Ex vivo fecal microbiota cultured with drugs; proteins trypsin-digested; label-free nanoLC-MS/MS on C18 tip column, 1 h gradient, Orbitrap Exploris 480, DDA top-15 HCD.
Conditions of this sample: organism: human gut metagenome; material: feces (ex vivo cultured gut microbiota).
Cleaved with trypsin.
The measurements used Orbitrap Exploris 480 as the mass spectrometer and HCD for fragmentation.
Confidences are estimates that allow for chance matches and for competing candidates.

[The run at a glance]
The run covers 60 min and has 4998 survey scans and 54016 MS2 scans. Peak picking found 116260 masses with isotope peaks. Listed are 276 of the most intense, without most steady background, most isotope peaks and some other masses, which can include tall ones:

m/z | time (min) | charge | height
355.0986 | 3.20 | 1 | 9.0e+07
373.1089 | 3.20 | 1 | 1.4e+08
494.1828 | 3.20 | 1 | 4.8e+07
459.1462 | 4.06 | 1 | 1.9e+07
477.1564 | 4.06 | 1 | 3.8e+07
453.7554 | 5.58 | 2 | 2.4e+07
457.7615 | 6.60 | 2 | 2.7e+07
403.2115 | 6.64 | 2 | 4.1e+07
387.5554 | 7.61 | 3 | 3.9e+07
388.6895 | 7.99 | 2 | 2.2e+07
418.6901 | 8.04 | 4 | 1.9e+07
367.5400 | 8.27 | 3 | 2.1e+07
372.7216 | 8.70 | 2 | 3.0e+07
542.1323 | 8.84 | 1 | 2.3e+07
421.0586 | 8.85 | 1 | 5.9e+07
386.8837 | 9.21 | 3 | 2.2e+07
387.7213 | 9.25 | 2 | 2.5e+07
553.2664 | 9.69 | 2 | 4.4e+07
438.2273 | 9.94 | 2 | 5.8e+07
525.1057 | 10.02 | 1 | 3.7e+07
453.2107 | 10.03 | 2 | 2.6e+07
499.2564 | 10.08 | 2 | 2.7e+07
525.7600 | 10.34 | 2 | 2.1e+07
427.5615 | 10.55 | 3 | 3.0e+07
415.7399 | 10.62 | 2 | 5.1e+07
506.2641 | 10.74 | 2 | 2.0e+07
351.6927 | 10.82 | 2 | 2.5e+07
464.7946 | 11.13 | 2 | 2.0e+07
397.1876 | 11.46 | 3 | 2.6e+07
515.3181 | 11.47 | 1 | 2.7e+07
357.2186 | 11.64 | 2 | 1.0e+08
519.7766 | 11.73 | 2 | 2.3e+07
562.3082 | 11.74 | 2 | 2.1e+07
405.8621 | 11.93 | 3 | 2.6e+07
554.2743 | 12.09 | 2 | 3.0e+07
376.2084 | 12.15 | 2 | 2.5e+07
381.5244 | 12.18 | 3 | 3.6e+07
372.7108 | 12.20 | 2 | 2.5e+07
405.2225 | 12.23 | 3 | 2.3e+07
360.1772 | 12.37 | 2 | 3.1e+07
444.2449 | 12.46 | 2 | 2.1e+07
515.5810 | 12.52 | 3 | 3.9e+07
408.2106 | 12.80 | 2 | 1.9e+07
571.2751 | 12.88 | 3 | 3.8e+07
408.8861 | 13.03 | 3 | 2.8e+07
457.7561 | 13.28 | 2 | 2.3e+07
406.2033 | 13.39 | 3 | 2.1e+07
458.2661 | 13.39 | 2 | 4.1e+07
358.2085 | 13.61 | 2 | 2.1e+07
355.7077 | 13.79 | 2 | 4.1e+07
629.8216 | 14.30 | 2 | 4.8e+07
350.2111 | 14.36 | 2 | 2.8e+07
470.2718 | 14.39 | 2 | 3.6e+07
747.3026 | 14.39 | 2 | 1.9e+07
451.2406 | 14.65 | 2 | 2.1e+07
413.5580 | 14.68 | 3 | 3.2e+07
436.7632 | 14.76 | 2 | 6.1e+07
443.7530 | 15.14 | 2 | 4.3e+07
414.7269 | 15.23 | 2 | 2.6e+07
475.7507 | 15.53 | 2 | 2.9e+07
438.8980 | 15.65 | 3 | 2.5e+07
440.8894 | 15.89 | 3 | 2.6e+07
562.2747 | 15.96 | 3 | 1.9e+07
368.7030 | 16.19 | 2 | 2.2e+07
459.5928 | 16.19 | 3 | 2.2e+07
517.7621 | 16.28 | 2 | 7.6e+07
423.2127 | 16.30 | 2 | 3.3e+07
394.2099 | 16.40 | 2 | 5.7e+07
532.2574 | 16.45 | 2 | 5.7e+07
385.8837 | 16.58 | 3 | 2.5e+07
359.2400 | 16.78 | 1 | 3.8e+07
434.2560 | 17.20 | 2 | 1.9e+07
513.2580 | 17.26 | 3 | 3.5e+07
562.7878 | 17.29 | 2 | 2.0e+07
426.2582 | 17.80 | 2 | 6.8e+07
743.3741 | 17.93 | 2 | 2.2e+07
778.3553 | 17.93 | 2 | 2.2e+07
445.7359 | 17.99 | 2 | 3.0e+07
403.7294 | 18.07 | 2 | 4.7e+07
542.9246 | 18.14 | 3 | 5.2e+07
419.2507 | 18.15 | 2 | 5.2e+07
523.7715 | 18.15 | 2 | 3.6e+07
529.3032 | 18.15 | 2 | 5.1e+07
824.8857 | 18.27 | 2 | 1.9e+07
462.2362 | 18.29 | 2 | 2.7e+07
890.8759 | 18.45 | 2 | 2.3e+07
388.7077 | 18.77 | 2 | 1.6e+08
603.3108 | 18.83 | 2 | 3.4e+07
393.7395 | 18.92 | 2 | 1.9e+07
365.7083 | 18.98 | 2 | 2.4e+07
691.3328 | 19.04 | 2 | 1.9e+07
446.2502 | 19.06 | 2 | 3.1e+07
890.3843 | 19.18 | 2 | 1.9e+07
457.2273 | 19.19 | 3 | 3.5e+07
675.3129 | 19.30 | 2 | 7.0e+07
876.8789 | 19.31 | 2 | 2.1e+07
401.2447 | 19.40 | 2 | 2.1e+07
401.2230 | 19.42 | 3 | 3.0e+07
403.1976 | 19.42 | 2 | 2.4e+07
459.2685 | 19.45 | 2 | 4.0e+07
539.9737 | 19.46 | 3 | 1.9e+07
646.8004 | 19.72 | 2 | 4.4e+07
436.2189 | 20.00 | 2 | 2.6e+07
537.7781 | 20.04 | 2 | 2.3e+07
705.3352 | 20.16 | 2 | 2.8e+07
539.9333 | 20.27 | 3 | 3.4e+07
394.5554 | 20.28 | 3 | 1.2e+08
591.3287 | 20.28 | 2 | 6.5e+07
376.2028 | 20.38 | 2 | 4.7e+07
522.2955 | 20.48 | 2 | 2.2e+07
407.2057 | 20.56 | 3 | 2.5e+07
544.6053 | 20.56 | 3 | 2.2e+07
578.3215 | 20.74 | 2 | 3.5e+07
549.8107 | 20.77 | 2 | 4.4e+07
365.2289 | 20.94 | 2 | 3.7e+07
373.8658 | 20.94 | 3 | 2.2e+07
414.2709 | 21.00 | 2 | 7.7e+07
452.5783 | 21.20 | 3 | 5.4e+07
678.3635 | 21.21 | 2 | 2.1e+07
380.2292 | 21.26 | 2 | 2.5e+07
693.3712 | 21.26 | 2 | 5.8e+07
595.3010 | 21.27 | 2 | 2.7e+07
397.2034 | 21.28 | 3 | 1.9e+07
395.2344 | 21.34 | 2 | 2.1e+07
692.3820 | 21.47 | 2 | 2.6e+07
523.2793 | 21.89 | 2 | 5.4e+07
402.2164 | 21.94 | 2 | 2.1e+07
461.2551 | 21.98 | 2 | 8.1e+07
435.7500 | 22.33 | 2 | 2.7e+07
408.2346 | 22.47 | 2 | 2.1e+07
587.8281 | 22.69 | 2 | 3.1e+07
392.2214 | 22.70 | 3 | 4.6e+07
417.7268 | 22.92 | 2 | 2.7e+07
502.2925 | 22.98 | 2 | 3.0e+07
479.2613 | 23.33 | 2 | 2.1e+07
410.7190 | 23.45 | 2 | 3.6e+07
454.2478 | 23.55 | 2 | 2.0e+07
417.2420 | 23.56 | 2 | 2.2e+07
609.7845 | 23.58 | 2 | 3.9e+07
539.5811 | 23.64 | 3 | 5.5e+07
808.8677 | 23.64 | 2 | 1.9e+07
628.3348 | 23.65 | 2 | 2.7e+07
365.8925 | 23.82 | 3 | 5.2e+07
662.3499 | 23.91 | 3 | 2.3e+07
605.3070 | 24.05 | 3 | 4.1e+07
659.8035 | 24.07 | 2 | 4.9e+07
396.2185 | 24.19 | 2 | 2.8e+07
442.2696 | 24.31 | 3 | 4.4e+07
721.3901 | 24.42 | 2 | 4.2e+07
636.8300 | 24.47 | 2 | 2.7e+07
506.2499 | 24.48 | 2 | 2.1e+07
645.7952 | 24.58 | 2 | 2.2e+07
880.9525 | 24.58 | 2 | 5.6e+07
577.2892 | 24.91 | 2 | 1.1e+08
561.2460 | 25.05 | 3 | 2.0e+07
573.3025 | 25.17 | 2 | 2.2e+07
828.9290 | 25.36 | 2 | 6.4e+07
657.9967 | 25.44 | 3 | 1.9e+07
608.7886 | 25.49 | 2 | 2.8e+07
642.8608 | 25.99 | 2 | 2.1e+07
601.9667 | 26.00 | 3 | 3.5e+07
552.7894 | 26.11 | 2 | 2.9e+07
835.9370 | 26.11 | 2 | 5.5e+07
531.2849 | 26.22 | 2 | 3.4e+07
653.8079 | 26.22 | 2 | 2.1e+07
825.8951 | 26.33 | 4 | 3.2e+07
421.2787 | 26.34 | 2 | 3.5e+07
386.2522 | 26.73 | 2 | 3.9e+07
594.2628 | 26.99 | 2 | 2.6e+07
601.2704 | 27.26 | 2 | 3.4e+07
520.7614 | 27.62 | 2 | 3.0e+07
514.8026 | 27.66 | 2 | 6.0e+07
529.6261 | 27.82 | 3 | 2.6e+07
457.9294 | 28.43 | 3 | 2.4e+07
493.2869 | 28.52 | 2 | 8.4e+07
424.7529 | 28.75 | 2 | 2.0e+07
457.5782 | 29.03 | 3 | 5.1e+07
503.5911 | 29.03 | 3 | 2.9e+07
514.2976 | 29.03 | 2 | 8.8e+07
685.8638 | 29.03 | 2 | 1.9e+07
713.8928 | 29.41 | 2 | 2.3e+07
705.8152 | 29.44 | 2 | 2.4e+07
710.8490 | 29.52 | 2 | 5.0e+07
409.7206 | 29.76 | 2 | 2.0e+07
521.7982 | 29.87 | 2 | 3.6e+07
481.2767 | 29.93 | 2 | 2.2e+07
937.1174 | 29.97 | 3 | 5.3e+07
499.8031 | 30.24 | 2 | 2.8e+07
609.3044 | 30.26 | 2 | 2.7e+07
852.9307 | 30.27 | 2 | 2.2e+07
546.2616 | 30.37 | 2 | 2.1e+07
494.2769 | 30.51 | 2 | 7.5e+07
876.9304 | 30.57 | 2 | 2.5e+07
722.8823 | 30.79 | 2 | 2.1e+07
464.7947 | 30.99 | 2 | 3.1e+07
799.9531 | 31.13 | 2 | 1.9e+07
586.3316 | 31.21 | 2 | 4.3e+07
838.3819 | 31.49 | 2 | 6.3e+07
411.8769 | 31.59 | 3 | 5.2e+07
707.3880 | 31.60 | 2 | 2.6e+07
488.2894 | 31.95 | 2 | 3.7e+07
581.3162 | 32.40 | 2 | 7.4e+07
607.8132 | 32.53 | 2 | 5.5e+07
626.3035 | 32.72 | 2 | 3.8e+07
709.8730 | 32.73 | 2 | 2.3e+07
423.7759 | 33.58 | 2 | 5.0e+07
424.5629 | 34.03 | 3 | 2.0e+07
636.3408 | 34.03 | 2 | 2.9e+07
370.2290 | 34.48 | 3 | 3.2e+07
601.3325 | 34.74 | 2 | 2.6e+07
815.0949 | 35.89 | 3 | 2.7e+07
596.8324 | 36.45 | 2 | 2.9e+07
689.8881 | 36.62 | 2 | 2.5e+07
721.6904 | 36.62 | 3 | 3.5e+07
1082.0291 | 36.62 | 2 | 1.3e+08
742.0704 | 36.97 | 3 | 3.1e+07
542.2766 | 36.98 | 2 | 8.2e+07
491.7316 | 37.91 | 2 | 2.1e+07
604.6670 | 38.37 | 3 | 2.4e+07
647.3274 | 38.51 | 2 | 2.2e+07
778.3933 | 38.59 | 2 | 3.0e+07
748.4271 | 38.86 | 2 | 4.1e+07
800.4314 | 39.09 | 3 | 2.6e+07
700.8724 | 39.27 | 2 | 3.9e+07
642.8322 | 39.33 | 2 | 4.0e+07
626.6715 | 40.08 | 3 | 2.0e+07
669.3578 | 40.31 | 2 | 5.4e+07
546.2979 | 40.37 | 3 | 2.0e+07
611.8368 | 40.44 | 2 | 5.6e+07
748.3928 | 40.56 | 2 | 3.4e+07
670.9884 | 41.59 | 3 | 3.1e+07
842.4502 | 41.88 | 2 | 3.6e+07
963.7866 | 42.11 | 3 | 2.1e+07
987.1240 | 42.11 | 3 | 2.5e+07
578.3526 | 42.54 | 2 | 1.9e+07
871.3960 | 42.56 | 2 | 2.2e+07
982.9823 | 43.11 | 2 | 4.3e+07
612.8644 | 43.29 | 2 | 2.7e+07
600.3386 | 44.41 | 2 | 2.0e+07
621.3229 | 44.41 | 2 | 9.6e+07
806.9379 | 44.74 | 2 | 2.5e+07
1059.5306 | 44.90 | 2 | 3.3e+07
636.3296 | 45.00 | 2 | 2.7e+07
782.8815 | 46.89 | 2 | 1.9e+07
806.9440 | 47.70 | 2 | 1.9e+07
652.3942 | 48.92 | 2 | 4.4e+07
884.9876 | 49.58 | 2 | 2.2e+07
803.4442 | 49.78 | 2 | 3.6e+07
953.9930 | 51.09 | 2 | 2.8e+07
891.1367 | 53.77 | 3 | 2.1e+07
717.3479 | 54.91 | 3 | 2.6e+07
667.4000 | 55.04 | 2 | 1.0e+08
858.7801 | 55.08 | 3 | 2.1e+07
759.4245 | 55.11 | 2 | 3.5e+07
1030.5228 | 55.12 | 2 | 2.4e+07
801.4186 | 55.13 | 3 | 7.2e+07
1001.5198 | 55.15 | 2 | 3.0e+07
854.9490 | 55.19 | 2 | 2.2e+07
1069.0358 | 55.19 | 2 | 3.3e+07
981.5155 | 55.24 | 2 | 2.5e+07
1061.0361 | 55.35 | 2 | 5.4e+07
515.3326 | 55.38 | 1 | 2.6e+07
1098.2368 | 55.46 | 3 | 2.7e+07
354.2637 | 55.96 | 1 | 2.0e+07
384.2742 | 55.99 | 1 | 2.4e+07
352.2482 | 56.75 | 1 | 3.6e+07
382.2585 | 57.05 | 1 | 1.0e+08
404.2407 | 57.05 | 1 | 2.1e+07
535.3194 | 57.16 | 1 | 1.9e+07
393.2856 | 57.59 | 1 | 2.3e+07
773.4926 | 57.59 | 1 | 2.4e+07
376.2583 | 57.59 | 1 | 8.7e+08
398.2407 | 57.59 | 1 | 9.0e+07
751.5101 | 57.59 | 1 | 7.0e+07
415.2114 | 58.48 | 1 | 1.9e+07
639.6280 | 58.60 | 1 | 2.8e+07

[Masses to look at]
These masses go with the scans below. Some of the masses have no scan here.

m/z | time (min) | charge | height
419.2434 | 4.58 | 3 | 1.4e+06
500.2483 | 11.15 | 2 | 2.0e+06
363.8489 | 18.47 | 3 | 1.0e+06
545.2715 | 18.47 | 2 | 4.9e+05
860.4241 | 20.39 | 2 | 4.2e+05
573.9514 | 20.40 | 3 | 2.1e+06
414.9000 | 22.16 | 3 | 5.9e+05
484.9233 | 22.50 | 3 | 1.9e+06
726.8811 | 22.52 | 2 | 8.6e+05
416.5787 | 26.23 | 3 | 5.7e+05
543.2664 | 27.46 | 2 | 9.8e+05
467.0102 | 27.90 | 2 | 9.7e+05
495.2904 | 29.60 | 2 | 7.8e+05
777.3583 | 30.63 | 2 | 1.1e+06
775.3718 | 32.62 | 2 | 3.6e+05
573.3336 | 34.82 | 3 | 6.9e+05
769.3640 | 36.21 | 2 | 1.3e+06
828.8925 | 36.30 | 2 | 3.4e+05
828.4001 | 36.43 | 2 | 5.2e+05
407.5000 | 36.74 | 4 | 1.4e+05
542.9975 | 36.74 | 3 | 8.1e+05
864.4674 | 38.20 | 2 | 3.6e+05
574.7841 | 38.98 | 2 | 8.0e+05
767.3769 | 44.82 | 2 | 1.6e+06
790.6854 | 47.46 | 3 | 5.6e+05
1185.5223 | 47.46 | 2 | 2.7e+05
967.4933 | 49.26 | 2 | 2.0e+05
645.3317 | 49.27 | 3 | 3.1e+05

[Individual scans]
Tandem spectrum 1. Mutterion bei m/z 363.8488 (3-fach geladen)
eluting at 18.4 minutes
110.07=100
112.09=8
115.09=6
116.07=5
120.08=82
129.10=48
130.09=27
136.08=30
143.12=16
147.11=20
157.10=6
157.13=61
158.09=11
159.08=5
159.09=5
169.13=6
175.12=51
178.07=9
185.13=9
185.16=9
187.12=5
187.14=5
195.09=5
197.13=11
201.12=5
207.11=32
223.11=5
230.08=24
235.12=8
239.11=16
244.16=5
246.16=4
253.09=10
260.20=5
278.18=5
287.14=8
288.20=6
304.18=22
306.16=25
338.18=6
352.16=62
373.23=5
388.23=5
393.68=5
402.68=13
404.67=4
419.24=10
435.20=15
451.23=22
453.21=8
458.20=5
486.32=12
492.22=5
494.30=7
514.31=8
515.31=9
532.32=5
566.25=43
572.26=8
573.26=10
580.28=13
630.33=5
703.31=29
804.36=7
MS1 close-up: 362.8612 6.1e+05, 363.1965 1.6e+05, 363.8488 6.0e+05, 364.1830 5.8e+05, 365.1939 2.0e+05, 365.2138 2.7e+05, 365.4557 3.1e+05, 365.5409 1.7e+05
Candidate sequences:
1. ALTTHDFER	0.95
Fragment assignments:
- imm H, 110.07
- imm F, 120.08
- y5++, 352.16
- a2+, 157.13
- y1+, 175.12
- y4+, 566.25
- y5+, 703.31
- y3+, 451.23
- TH internal, 239.11
- y6++, 402.68
- y1-NH3+, 158.09
- HD internal, 253.09
- b2+, 185.13
- imm R-NH3, 112.09
- y2-NH3+, 287.14
- y7++, 453.21
- y6+, 804.36
- y6-H2O++, 393.68

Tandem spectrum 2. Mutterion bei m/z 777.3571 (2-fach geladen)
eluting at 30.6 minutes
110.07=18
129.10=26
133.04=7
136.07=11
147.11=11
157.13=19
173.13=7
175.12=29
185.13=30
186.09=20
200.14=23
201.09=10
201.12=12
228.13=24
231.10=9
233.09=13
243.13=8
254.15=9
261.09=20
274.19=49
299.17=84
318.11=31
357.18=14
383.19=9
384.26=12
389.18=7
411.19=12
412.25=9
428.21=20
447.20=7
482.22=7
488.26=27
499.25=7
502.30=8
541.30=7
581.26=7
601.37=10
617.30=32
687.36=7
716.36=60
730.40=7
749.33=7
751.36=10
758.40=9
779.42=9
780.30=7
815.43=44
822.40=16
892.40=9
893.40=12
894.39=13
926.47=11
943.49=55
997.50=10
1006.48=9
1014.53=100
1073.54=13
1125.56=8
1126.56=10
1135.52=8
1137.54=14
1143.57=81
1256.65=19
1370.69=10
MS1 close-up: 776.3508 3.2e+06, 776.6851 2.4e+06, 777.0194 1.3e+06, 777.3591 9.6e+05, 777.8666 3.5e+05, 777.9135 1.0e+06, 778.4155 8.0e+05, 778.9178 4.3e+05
Candidate sequences:
1. MEGVSDIAGIDTAM(ox)K	0.90
Fragment assignments:
- b3+, 318.11
- y1-H2O+, 129.10
- b2+, 261.09
- y8+, 822.40
- y11+, 1137.54
- a2+, 233.09
- y11-CH4SO+, 1073.54
- y1+, 147.11
- y7+, 751.36
- y8-CH4SO+, 758.40
- y7-CH4SO+, 687.36
- y5+, 581.26

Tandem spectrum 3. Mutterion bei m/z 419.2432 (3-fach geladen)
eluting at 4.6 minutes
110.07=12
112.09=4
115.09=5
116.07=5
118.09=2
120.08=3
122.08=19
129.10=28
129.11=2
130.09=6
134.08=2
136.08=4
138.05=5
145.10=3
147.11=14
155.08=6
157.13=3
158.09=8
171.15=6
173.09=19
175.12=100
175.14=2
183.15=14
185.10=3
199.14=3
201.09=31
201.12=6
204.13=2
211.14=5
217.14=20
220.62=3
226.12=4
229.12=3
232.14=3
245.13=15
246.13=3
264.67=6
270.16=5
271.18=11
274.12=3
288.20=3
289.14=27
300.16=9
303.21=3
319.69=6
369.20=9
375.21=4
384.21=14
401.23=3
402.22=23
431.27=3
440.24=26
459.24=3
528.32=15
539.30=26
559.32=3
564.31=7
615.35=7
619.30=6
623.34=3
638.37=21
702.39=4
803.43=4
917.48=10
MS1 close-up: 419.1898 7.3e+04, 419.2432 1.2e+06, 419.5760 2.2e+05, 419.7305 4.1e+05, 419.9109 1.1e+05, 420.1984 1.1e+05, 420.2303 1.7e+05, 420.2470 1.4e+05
Candidate sequences:
1. KPINTSSPQKR	0.99
Fragment assignments:
- y1+, 175.12
- y7++, 402.22
- y4+, 528.32
- y8+, 917.48
- y1-NH3+, 158.09
- y5+, 615.35
- y10++, 564.31
- y4++, 264.67
- imm R-NH3, 112.09
- y7+, 803.43
- y6+, 702.39
- y3+, 431.27
- b6-H2O+, 623.34
- y8++, 459.24
- y2+, 303.21
- imm R, 129.11

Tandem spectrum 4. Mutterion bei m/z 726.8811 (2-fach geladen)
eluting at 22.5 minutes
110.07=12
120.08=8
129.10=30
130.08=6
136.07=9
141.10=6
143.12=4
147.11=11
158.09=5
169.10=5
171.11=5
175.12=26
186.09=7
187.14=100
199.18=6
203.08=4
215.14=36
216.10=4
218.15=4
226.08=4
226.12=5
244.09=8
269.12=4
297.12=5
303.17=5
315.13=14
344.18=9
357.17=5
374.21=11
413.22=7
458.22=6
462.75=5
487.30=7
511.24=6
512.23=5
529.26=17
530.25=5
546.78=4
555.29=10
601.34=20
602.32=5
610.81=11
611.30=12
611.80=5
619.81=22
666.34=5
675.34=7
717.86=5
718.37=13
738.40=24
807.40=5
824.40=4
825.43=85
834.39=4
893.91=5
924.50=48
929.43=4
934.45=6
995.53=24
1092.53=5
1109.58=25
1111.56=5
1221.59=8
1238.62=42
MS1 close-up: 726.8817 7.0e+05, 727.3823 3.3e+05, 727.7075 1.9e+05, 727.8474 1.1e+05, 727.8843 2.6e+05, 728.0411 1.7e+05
Candidate sequences:
1. TIENAVSHNLAQR	0.99
Fragment assignments:
- a2+, 187.14
- y7+, 825.43
- y8+, 924.50
- y11+, 1238.62
- b2+, 215.14
- y1+, 175.12
- y10+, 1109.58
- y9+, 995.53
- y6+, 738.40
- y11++, 619.81
- y5+, 601.34
- b5+, 529.26
- ENA internal, 315.13
- precursor-NH3++, 718.37
- b6-NH3+, 611.30
- imm H, 110.07
- y11-H2O++, 610.81
- y3+, 374.21
- y10++, 555.29
- b3+, 344.18
- EN internal, 244.09
- y11-NH3+, 1221.59
- y4+, 487.30
- NA internal, 186.09
- y7++, 413.22
- b4+, 458.22
- b5-H2O+, 511.24
- ENA-H2O internal, 297.12
- b5-NH3+, 512.23
- y1-NH3+, 158.09
- IEN internal, 357.17
- AV internal, 171.11
- y2+, 303.17
- y8++, 462.75
- EN-H2O internal, 226.08
- AV-CO internal, 143.12
- EN-CO internal, 216.10
- y10-NH3++, 546.78

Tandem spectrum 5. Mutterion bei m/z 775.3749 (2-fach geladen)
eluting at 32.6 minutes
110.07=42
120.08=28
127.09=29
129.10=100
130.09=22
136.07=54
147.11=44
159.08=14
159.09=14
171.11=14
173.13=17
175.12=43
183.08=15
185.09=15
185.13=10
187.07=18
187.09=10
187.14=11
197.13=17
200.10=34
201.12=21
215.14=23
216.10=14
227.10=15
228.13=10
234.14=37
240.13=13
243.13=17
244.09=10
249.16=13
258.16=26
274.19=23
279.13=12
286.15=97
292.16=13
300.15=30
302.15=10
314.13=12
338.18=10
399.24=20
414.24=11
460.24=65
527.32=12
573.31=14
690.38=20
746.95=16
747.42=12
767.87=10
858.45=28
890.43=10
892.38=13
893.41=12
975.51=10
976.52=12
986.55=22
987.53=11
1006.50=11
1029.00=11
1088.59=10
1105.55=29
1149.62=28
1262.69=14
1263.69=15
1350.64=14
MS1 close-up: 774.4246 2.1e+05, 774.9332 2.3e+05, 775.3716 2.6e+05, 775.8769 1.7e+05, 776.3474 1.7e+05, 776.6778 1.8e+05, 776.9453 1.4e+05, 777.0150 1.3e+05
Candidate sequences:
1. AQTNELM(ox)DELLEK	0.90
Fragment assignments:
- y1-H2O+, 129.10
- y1+, 147.11
- b2+, 200.10
- y1-NH3+, 130.09
- b2-NH3+, 183.08
- y11+, 1350.64
- y7+, 893.41
- y8+, 1006.50

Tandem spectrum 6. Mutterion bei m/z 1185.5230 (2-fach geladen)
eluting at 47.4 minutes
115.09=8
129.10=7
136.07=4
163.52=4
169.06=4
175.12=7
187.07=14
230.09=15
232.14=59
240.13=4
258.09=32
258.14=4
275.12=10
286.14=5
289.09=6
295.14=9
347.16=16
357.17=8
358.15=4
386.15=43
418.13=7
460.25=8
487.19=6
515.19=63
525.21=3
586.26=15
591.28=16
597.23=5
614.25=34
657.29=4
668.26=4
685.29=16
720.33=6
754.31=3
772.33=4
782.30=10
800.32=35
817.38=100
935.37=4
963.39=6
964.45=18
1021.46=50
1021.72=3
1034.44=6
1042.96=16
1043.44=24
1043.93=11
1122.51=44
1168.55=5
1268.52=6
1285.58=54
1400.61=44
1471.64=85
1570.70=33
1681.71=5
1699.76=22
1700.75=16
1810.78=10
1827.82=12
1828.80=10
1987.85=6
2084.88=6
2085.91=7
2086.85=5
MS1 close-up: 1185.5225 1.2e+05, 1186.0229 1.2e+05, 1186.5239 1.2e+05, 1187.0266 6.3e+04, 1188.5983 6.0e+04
Candidate sequences:
1. EGVPC(cam)QEVADYTGFPEMLDGR	0.99
Fragment assignments:
- y7+, 817.38
- y13+, 1471.64
- PC(cam)QE internal, 515.19
- y2+, 232.14
- y11+, 1285.58
- y9+, 1021.46
- y12+, 1400.61
- y10+, 1122.51
- PC(cam)Q internal, 386.15
- b7+, 800.32
- PC(cam)QEV internal, 614.25
- y14+, 1570.70
- y15+, 1699.76
- y8+, 964.45
- y18++, 1042.96
- y5+, 591.28
- PC(cam)QEVA internal, 685.29
- y3+, 347.16
- b2+, 187.07
- y16+, 1827.82
- b7-H2O+, 782.30
- y16-NH3+, 1810.78
- QEV internal, 357.17
- y4+, 460.25
- y1+, 175.12
- C(cam)QE internal, 418.13
- C(cam)Q internal, 289.09
- y18+, 2084.88
- y17+, 1987.85
- y18-NH3++, 1034.44
- y6+, 720.33
- b3+, 286.14
- a3+, 258.14
- imm Y, 136.07
- a7+, 772.33
- b2-H2O+, 169.06
- b5-H2O+, 525.21

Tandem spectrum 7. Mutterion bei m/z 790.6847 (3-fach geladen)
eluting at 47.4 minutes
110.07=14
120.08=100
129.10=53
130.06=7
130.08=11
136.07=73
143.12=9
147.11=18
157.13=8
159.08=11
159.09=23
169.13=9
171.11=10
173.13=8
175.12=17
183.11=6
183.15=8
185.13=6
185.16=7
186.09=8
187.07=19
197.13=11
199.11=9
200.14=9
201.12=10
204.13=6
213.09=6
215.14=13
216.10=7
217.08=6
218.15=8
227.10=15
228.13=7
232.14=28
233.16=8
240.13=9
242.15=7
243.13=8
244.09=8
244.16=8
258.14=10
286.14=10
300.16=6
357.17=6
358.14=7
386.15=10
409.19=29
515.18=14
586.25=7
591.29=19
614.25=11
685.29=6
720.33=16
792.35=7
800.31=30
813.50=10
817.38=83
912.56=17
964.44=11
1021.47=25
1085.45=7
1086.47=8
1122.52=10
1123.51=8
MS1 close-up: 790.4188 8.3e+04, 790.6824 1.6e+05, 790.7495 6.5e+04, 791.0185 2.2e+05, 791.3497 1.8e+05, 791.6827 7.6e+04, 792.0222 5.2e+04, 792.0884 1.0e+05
The same neutral mass as scan 6, in a different charge state and at about the same time. Shared peaks include that scan's y1+, y2+, y5+, y6+, y7+, y8+, y9+ and y10+.
Candidate sequences:
1. EGVPC(cam)QEVADYTGFPEMLDGR	0.99
Fragment assignments:
- imm F, 120.08
- y7+, 817.38
- imm Y, 136.07
- b7+, 800.31
- y7++, 409.19
- y2+, 232.14
- y9+, 1021.47
- b2+, 187.07
- y5+, 591.29
- y1+, 175.12
- y6+, 720.33
- PE internal, 227.10
- VP internal, 197.13
- y8+, 964.44
- a2+, 159.08
- a3+, 258.14
- b3+, 286.14
- PC(cam)Q internal, 386.15
- y10+, 1122.52
- VA internal, 171.11
- VP-CO internal, 169.13
- PE-CO internal, 199.11
- VA-CO internal, 143.12
- b10+, 1085.45
- PEMLD internal, 586.25
- PC(cam)QEVA internal, 685.29
- QEV internal, 357.17

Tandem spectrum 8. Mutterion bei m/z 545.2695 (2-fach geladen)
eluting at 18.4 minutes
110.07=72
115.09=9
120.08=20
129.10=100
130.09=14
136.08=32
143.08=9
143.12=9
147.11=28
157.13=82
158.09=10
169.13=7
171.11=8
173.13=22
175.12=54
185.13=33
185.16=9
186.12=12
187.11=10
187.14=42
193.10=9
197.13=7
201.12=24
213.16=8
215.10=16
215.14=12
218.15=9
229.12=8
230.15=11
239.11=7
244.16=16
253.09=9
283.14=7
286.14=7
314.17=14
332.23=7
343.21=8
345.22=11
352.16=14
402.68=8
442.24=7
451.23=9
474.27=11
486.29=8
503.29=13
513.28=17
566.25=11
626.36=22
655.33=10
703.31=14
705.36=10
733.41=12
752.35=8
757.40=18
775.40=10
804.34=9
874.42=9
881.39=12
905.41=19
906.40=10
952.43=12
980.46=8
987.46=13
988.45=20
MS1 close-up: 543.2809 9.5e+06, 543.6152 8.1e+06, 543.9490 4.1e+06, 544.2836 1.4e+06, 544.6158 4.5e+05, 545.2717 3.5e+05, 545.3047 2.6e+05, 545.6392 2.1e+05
The same neutral mass as scan 1, in a different charge state and at about the same time. Recurring here: scan 1's b2+, y1+, y3+, y4+, y5+, y5++ and y6++.
Candidate sequences:
1. ALTTHDFER	0.90
Fragment assignments:
- a2+, 157.13
- imm H, 110.07
- y1+, 175.12
- b2+, 185.13
- imm F, 120.08
- y7+, 905.41
- y5+, 703.31
- y5++, 352.16
- y4+, 566.25
- y1-NH3+, 158.09
- y3+, 451.23
- y6++, 402.68

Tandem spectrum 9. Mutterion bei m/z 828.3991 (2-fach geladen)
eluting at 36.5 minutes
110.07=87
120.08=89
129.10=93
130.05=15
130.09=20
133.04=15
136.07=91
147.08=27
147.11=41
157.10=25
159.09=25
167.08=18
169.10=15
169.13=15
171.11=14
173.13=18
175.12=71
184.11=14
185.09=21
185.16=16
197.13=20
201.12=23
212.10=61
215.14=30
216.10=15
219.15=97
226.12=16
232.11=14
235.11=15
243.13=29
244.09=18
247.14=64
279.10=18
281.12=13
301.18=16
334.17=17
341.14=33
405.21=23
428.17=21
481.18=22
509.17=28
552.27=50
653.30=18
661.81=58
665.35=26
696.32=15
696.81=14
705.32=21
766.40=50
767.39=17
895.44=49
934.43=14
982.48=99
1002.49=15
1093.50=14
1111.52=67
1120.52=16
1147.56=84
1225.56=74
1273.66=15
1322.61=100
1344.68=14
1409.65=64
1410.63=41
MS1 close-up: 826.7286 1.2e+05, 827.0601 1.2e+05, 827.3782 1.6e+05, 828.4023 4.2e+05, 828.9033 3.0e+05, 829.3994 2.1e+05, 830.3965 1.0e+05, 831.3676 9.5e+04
Candidate sequences:
1. VFSPNESETIFTER	0.99
Fragment assignments:
- y11+, 1322.61
- y8+, 982.48
- a2+, 219.15
- imm F, 120.08
- y10+, 1225.56
- y1+, 175.12
- y9+, 1111.52
- y12+, 1409.65
- b2+, 247.14
- PN internal, 212.10
- y11++, 661.81
- y4+, 552.27
- y6+, 766.40
- y7+, 895.44
- PNE internal, 341.14
- TI internal, 215.14
- y5+, 665.35
- SP-CO internal, 157.10
- y3+, 405.21
- SP internal, 185.09
- SPNE internal, 428.17
- y12++, 705.32
- TI-H2O internal, 197.13
- SP-H2O internal, 167.08
- y11-NH3++, 653.30
- NE internal, 244.09
- b3+, 334.17
- NE-CO internal, 216.10
- FS internal, 235.11
- y12-H2O++, 696.32
- y12-NH3++, 696.81
- y9-H2O+, 1093.50
- PN-CO internal, 184.11

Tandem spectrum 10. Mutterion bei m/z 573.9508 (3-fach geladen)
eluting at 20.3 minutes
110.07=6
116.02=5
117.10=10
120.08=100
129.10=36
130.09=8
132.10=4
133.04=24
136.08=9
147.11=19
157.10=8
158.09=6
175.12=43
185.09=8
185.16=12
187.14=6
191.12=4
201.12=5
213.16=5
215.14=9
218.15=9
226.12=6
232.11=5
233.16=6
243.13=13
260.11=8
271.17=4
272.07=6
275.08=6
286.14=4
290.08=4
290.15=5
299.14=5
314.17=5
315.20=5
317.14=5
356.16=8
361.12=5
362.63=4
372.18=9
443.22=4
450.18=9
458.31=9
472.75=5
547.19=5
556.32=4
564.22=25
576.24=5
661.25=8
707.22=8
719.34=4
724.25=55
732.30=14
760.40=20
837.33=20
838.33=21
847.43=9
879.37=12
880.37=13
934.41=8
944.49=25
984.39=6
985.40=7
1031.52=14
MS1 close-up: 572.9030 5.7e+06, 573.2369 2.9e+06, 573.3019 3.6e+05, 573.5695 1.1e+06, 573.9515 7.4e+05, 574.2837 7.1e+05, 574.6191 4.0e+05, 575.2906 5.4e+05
Candidate sequences:
1. VC(cam)SGTALSPSPDC(cam)LKK	0.90
Fragment assignments:
- y1-H2O+, 129.10
- y8+, 944.49
- imm C(cam), 133.04
- y6+, 760.40
- y1+, 147.11
- y9+, 1031.52
- y7+, 847.43
- b2+, 260.11
- y1-NH3+, 130.09
- b6+, 576.24
- y8++, 472.75
- a2+, 232.11
Probably co-isolated: NKEC(cam)EAFIC(cam)NC(cam)DR/3 at m/z 572.57, with y1+ 175.12, y2+ 290.15, y3+ 450.18, y4+ 564.22, y5+ 724.25, b6+ 732.30, y6+ 837.33, b7+ 879.37

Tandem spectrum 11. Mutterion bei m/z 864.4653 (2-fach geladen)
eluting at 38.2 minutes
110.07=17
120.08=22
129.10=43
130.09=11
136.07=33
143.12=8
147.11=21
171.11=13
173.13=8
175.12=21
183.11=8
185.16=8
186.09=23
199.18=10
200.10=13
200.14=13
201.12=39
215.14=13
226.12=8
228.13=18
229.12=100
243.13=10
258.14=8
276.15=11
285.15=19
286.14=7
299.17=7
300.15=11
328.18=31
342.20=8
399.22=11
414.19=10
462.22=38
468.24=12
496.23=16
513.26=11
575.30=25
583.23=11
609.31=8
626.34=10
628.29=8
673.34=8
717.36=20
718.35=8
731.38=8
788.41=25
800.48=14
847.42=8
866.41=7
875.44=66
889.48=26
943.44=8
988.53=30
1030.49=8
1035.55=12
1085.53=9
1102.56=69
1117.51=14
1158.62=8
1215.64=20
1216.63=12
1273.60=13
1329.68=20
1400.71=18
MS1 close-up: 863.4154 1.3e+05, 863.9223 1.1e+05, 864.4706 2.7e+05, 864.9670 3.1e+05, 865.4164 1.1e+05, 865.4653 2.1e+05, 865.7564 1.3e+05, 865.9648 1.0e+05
Candidate sequences:
1. VEVANINISGGVIGEEK	0.99
Fragment assignments:
- b2+, 229.12
- y11+, 1102.56
- y9+, 875.44
- y1-H2O+, 129.10
- a2+, 201.12
- y4+, 462.22
- b3+, 328.18
- y10+, 988.53
- y5+, 575.30
- y8+, 788.41
- AN internal, 186.09
- y1+, 147.11
- y13+, 1329.68
- y12+, 1215.64
- VAN internal, 285.15
- y14+, 1400.71
- NI internal, 228.13
- b5-NH3+, 496.23
- NI-CO internal, 200.14
- VA internal, 171.11
- EVA internal, 300.15
- y2+, 276.15
- y1-NH3+, 130.09
- b5+, 513.26
- b4+, 399.22
- b6+, 626.34
- EVAN internal, 414.19
- y11-NH3+, 1085.53
- y2-H2O+, 258.14
- VA-CO internal, 143.12
- y7+, 731.38
- b6-NH3+, 609.31
- ANI internal, 299.17

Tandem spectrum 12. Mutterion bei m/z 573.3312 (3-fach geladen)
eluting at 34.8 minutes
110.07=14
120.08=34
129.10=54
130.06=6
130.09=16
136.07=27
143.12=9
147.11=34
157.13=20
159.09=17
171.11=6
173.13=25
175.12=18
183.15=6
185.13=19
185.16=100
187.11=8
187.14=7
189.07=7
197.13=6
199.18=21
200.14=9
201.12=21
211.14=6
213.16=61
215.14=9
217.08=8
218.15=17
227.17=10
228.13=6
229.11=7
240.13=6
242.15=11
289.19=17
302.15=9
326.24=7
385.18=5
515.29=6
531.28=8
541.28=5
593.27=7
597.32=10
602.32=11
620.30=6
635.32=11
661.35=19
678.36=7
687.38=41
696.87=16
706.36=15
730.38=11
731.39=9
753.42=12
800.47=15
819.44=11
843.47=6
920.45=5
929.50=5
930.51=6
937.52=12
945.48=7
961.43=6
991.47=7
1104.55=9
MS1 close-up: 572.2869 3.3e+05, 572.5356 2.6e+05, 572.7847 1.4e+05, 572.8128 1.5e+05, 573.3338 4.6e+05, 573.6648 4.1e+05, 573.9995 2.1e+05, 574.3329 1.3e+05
Candidate sequences:
1. VIIAGAGGAAHLPGMIAAK	0.99
Fragment assignments:
- a2+, 185.16
- b2+, 213.16
- y1-H2O+, 129.10
- y7+, 687.38
- y1+, 147.11
- y2-NH3+, 201.12
- II-CO internal, 199.18
- y15++, 661.35
- y2+, 218.15
- y3+, 289.19
- y16++, 696.87
- y1-NH3+, 130.09
- y8+, 800.47
- imm H, 110.07
- y9+, 937.52
- y17++, 753.42
- IAG internal, 242.15
- II internal, 227.17
- y13++, 597.32
- GMI internal, 302.15
- y2-H2O+, 200.14
- GM internal, 189.07
- b3+, 326.24
- LP internal, 211.14
- LP-CO internal, 183.15
- PGMIAA internal, 541.28

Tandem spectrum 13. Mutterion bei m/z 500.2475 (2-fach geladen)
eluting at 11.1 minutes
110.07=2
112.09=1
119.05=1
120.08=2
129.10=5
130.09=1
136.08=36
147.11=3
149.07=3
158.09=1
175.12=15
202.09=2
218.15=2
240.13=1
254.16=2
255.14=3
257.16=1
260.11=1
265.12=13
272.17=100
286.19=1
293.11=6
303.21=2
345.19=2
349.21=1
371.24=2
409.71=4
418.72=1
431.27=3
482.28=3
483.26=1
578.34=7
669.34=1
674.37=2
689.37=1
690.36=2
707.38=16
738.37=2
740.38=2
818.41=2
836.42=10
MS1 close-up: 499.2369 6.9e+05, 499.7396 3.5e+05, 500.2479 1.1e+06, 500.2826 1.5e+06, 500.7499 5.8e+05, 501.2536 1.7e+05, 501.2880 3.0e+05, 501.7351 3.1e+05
Candidate sequences:
1. YEEFQKR	0.99
Fragment assignments:
- imm Y, 136.08
- y5+, 707.38
- y1+, 175.12
- a2+, 265.12
- y6+, 836.42
- y4+, 578.34
- b2+, 293.11
- y6-H2O++, 409.71
- y3+, 431.27
- y5-H2O++, 345.19
- y2+, 303.21
- y6-H2O+, 818.41
- imm F, 120.08
- y5-H2O+, 689.37
- y6++, 418.72
- y1-NH3+, 158.09
- imm R-NH3, 112.09
- y2-NH3+, 286.19
- QK internal, 257.16

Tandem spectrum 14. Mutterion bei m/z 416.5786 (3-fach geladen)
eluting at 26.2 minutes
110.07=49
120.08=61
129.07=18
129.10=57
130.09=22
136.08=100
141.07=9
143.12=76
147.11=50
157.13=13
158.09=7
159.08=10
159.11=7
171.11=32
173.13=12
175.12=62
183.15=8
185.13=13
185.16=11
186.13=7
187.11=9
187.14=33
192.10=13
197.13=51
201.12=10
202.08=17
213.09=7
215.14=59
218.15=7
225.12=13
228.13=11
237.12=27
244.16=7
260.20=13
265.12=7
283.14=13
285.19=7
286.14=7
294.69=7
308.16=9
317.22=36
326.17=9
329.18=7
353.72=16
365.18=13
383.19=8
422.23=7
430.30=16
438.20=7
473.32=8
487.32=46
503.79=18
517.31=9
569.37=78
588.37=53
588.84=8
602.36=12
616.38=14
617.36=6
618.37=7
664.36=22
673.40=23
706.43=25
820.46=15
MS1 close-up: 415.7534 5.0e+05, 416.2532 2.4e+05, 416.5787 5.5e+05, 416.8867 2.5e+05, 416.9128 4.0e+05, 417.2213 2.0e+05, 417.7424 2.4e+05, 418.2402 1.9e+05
Candidate sequences:
1. AGLSNVHPIAIR	0.99
Fragment assignments:
- y5+, 569.37
- y1+, 175.12
- imm H, 110.07
- y6+, 706.43
- b2+, 129.07
- y9++, 503.79
- y6++, 353.72
- y11++, 588.84
- SNVH internal, 438.20
- y1-NH3+, 158.09
- b4+, 329.18
- y5++, 285.19

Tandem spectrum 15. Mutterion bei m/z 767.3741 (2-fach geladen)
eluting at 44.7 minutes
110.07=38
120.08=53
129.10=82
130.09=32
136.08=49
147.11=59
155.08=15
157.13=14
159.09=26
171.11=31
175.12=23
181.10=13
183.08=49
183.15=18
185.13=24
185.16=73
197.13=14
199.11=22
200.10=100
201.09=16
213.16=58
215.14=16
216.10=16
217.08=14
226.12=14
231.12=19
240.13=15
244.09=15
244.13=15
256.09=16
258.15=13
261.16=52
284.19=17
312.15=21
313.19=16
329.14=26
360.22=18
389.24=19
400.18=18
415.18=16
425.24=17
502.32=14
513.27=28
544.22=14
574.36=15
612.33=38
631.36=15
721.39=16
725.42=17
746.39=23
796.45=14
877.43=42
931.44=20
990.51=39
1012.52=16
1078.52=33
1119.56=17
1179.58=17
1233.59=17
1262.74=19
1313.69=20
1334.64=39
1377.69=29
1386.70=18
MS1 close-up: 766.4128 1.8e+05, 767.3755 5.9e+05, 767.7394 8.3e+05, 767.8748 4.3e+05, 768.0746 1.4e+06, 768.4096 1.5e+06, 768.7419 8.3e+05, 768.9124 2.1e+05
Compared with scan 5, the neutral mass is about 16.00 Da lighter. The peaks in common include scan 5's b2+ and y1+. Moved by the same mass: scan 5's y8+ to 990.51, y11+ to 1334.64.
Candidate sequences:
1. AQTNELMDELLEK	0.99
Fragment assignments:
- b2+, 200.10
- y1-H2O+, 129.10
- y1+, 147.11
- b2-NH3+, 183.08
- y7+, 877.43
- y8+, 990.51
- y11+, 1334.64
- y1-NH3+, 130.09
- y6+, 746.39
- y3+, 389.24
- y9+, 1119.56
- y10+, 1233.59
- y5+, 631.36
- y4+, 502.32
- y2-H2O+, 258.15

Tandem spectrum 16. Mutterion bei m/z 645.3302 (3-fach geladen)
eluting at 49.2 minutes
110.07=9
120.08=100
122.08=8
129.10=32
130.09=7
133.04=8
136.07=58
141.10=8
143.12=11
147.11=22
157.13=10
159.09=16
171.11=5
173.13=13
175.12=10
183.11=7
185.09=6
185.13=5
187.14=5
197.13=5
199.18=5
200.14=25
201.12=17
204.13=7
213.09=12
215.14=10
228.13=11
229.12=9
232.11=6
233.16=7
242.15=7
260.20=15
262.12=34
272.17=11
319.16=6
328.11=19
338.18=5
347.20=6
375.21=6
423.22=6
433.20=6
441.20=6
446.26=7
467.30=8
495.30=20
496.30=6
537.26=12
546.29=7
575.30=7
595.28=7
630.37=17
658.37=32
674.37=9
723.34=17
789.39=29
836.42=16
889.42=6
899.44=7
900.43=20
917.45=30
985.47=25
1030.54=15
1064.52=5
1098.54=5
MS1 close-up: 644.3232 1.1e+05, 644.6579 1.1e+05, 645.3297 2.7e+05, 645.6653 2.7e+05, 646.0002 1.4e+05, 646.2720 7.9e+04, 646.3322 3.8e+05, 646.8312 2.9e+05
Candidate sequences:
1. GRAPLYPDDILWNFEK	0.99
Fragment assignments:
- imm F, 120.08
- imm Y, 136.07
- y1-H2O+, 129.10
- b6+, 658.37
- b9+, 985.47
- y1+, 147.11
- b5+, 495.30
- PDD internal, 328.11
- y5+, 723.34
- a6+, 630.37
- imm W, 159.09
- y6+, 836.42
- y4+, 537.26
- a5+, 467.30
- y1-NH3+, 130.09
- PDDI internal, 441.20
- y3+, 423.22
- y8+, 1064.52
- b10+, 1098.54

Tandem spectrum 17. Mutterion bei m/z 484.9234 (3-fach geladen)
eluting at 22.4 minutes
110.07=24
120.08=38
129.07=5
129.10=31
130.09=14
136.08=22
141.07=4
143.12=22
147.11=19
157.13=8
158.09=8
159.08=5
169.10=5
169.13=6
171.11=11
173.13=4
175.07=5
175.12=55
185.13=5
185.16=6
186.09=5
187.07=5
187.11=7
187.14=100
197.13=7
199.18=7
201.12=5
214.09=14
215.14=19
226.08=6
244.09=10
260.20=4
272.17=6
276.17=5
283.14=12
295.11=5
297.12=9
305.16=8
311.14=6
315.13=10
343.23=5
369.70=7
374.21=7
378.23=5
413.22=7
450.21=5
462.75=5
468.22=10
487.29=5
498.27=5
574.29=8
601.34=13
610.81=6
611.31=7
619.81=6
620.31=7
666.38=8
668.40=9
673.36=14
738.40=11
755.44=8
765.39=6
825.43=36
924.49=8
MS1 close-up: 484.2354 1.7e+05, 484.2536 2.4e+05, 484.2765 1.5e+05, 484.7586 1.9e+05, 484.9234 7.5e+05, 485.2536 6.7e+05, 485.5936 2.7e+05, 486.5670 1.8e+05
Same neutral mass as scan 4, at another charge and at about the same time. Shared peaks include that scan's y4+, y5+, y6+, y7+, y7++, y8+, y8++ and y11++.
Candidate sequences:
1. TIENAVSHNLAQR	0.99
Fragment assignments:
- a2+, 187.14
- y1+, 175.12
- y7+, 825.43
- imm H, 110.07
- AV-CO internal, 143.12
- b2+, 215.14
- y5+, 601.34
- y6+, 738.40
- AV internal, 171.11
- EN internal, 244.09
- ENA internal, 315.13
- ENA-H2O internal, 297.12
- y1-NH3+, 158.09
- LA-CO internal, 157.13
- y8+, 924.49
- y11++ isotope, 620.31
- b6-NH3+, 611.31
- y6++, 369.70
- VS internal, 187.11
- y7++, 413.22
- b2-H2O+, 197.13
- y3+, 374.21
- y11-H2O++, 610.81
- EN-H2O internal, 226.08
- y11++, 619.81
- y8++, 462.75
- VS-H2O internal, 169.10
- y4+, 487.29
- NA internal, 186.09
- LA internal, 185.13
- y9++, 498.27

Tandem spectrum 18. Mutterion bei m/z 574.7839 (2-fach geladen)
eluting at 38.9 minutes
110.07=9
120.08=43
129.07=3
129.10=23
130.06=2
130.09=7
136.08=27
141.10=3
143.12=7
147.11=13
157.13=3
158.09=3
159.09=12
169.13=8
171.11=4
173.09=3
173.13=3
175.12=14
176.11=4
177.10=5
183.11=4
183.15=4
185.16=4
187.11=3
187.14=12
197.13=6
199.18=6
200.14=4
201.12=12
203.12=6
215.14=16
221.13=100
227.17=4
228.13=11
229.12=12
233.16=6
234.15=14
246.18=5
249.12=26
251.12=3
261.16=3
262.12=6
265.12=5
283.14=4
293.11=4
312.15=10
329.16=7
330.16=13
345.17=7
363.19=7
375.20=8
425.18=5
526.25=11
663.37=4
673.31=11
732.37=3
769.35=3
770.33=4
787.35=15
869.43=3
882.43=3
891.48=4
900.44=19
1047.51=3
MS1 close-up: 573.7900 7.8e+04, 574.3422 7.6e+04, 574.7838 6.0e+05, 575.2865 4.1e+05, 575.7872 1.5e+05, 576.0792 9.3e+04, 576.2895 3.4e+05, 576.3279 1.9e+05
Candidate sequences:
1. TFLNFYESK	0.99
Fragment assignments:
- a2+, 221.13
- imm F, 120.08
- imm Y, 136.08
- b2+, 249.12
- y1-H2O+, 129.10
- y7+, 900.44
- y6+, 787.35
- y2+, 234.15
- y1+, 147.11
- y4+, 526.25
- LN internal, 228.13
- y5+, 673.31
- FLN internal, 375.20
- y3-H2O+, 345.17
- y1-NH3+, 130.09
- y3+, 363.19
- NF internal, 262.12
- FL-CO internal, 233.16
- NFY internal, 425.18
- YE-CO internal, 265.12
- YE internal, 293.11
- y6-NH3+, 770.33
- LN-CO internal, 200.14
- FL internal, 261.16
- y7-H2O+, 882.43
- b6-NH3+, 769.35
- y8+, 1047.51

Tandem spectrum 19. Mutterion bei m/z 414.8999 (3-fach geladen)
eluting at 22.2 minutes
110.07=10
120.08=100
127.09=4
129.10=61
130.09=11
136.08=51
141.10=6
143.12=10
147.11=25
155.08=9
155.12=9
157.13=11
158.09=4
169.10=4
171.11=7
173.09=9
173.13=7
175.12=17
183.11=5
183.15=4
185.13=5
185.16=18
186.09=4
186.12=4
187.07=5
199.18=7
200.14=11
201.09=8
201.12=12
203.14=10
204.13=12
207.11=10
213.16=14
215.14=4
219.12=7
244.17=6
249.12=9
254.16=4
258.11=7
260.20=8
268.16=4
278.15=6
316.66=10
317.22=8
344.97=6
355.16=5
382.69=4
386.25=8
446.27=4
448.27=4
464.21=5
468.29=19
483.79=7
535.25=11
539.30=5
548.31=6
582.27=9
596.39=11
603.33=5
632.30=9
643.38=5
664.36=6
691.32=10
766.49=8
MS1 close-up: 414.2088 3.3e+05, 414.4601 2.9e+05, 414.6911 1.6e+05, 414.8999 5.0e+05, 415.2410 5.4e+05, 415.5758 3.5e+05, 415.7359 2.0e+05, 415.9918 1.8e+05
Candidate sequences:
1. FEAEGIKPRPV	0.98
Fragment assignments:
- imm F, 120.08
- y4+, 468.29
- y5+, 596.39
- a2+, 249.12
- y7+, 766.49
- y9++, 483.79
- AEG internal, 258.11
- y10++, 548.31
- y10-H2O++, 539.30
- y8++, 448.27
- y3++, 186.12
- y2+, 215.14

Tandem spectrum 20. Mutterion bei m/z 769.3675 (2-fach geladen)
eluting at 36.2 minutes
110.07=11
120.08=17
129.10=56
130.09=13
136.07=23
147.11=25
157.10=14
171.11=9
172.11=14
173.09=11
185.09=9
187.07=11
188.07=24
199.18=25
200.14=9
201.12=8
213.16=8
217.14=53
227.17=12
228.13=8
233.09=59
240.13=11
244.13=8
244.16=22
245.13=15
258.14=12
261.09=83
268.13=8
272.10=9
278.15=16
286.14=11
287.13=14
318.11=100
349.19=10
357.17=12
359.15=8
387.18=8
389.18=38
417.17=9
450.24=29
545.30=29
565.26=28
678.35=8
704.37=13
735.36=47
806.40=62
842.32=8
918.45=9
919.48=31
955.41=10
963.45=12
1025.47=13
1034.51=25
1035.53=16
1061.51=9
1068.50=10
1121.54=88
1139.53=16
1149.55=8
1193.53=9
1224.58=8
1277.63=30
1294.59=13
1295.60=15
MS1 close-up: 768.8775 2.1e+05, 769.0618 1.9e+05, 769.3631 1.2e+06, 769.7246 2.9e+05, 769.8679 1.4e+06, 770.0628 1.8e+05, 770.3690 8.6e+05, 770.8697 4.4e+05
Compared with scan 2, the neutral mass is about 15.98 Da lighter. The peaks in common include that scan's b2+, b3+ and y1+. Moved by the same mass: that scan's y11+ to 1121.54.
Candidate sequences:
1. MEGVSDIAGIDTAMK	0.99
Fragment assignments:
- b3+, 318.11
- y11+, 1121.54
- b2+, 261.09
- y8+, 806.40
- a2+, 233.09
- y1-H2O+, 129.10
- y7+, 735.36
- y9+, 919.48
- y13+, 1277.63
- y4+, 450.24
- y5+, 565.26
- y10+, 1034.51
- y1+, 147.11
- y2+, 278.15
- GV internal, 157.10
- y1-NH3+, 130.09
- DIAG internal, 357.17
- EG internal, 187.07
- EGV internal, 286.14
- y3+, 349.19
- GI internal, 171.11
- SDIA internal, 387.18
- GVS internal, 244.13
- y6+, 678.35
- EGV-H2O internal, 268.13
Probably co-isolated: TANIALIC(cam)YADGEK/2 at m/z 769.88, with b2+ 173.09, b3+ 287.13, y8+ 955.41, y9+ 1068.50, y10+ 1139.53

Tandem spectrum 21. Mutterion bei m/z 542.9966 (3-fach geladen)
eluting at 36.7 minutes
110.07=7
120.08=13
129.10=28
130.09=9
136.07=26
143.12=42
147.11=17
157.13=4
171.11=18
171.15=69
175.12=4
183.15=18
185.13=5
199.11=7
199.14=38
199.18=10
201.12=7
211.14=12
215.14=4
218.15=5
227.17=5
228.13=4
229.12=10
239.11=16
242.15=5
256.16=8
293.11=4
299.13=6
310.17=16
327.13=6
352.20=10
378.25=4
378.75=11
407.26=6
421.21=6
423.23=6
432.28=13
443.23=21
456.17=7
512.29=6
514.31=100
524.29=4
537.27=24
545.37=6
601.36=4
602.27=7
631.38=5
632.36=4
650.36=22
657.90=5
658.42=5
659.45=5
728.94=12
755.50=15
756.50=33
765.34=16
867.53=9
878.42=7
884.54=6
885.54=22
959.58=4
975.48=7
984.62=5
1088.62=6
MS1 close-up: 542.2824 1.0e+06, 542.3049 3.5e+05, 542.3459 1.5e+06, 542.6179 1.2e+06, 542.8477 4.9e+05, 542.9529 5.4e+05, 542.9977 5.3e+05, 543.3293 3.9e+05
Candidate sequences:
1. AVAALLETVKGEVAKK	0.98
Fragment assignments:
- a2+, 143.12
- y1-H2O+, 129.10
- b2+, 171.11
- y1+, 147.11
- y14++, 728.94
- y1-NH3+, 130.09
- y10+, 1088.62
- b3+, 242.15
- y6+, 631.38
- y12++, 657.90
- y9+, 959.58
- b13-H2O++, 632.36
- y11++, 601.36
Probably co-isolated: THLANLPIYYEYK/3 at m/z 542.28, with b2+ 239.11, y2+ 310.17, b3+ 352.20, b4+ 423.23, b5+ 537.27, b6+ 650.36, y5+ 765.34, y6+ 878.42, y7+ 975.48

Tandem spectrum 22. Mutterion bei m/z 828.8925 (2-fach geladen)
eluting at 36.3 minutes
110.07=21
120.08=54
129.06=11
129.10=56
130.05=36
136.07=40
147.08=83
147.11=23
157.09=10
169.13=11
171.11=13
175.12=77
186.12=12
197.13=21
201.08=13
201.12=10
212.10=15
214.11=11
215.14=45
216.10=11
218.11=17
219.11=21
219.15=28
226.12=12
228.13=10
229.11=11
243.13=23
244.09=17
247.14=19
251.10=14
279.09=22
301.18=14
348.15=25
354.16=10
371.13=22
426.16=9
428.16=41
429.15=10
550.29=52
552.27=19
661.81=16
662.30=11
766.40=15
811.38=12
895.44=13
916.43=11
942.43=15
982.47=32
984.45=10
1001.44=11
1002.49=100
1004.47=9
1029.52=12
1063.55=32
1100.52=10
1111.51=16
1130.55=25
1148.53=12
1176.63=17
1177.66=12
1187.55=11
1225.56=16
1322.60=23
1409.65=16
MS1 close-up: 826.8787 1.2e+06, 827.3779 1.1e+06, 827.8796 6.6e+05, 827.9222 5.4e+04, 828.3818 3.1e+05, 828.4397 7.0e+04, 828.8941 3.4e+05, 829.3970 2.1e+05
Candidate sequences:
1. VFSPNESETIFTER picked at isotope +1	0.90
Fragment assignments:
- y1+, 175.12
- imm F, 120.08
- y8+, 982.47
- a2+, 219.15
- y11+, 1322.60
- b2+, 247.14
- y4+, 552.27
- y9+, 1111.51
- y12+, 1409.65
- y11++, 661.81
- y10+, 1225.56
- y6+, 766.40
- y7+, 895.44

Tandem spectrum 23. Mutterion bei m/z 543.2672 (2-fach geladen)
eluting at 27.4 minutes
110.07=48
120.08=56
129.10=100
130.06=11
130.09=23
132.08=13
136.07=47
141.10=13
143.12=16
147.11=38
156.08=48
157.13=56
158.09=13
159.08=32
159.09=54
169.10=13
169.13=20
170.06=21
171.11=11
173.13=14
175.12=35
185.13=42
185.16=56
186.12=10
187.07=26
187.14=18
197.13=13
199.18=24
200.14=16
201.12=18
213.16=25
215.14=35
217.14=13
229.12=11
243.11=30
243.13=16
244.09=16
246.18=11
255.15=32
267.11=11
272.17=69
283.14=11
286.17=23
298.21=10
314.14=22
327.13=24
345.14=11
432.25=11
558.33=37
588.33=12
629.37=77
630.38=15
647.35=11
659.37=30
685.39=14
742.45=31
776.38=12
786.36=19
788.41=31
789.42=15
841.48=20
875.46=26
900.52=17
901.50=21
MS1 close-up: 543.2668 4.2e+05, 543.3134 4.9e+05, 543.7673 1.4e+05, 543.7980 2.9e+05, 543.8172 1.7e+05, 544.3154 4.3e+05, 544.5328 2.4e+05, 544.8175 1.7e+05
Candidate sequences:
1. WIEETIASH	0.45
2. anything else	0.55
Fragment assignments:
- a2+, 272.17
- imm W, 159.09
- y1+, 156.08
- imm H, 110.07
- y2+, 243.11
- y3+, 314.14
- y7+, 786.36

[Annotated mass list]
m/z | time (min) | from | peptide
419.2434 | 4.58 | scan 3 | KPINTSSPQKR
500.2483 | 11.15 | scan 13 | YEEFQKR
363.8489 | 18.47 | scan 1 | ALTTHDFER
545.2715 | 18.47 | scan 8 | ALTTHDFER
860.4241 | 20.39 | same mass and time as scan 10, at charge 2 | VC(cam)SGTALSPSPDC(cam)LKK
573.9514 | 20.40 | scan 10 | VC(cam)SGTALSPSPDC(cam)LKK
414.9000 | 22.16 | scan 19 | FEAEGIKPRPV
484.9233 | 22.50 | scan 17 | TIENAVSHNLAQR
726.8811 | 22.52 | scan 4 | TIENAVSHNLAQR
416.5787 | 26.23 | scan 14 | AGLSNVHPIAIR
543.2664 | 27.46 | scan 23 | WIEETIASH (only a guess)
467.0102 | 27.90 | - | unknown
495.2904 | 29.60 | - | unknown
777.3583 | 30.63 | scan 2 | MEGVSDIAGIDTAM(ox)K
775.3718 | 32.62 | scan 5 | AQTNELM(ox)DELLEK
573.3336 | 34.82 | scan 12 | VIIAGAGGAAHLPGMIAAK
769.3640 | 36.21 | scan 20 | MEGVSDIAGIDTAMK
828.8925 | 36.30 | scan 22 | VFSPNESETIFTER picked at isotope +1
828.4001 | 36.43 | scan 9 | VFSPNESETIFTER
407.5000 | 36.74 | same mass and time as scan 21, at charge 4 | AVAALLETVKGEVAKK
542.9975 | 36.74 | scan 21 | AVAALLETVKGEVAKK
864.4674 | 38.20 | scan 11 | VEVANINISGGVIGEEK
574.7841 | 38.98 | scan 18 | TFLNFYESK
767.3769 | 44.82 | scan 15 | AQTNELMDELLEK
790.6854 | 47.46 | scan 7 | EGVPC(cam)QEVADYTGFPEMLDGR
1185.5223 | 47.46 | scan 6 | EGVPC(cam)QEVADYTGFPEMLDGR
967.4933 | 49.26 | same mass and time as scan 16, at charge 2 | GRAPLYPDDILWNFEK
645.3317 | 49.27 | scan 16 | GRAPLYPDDILWNFEK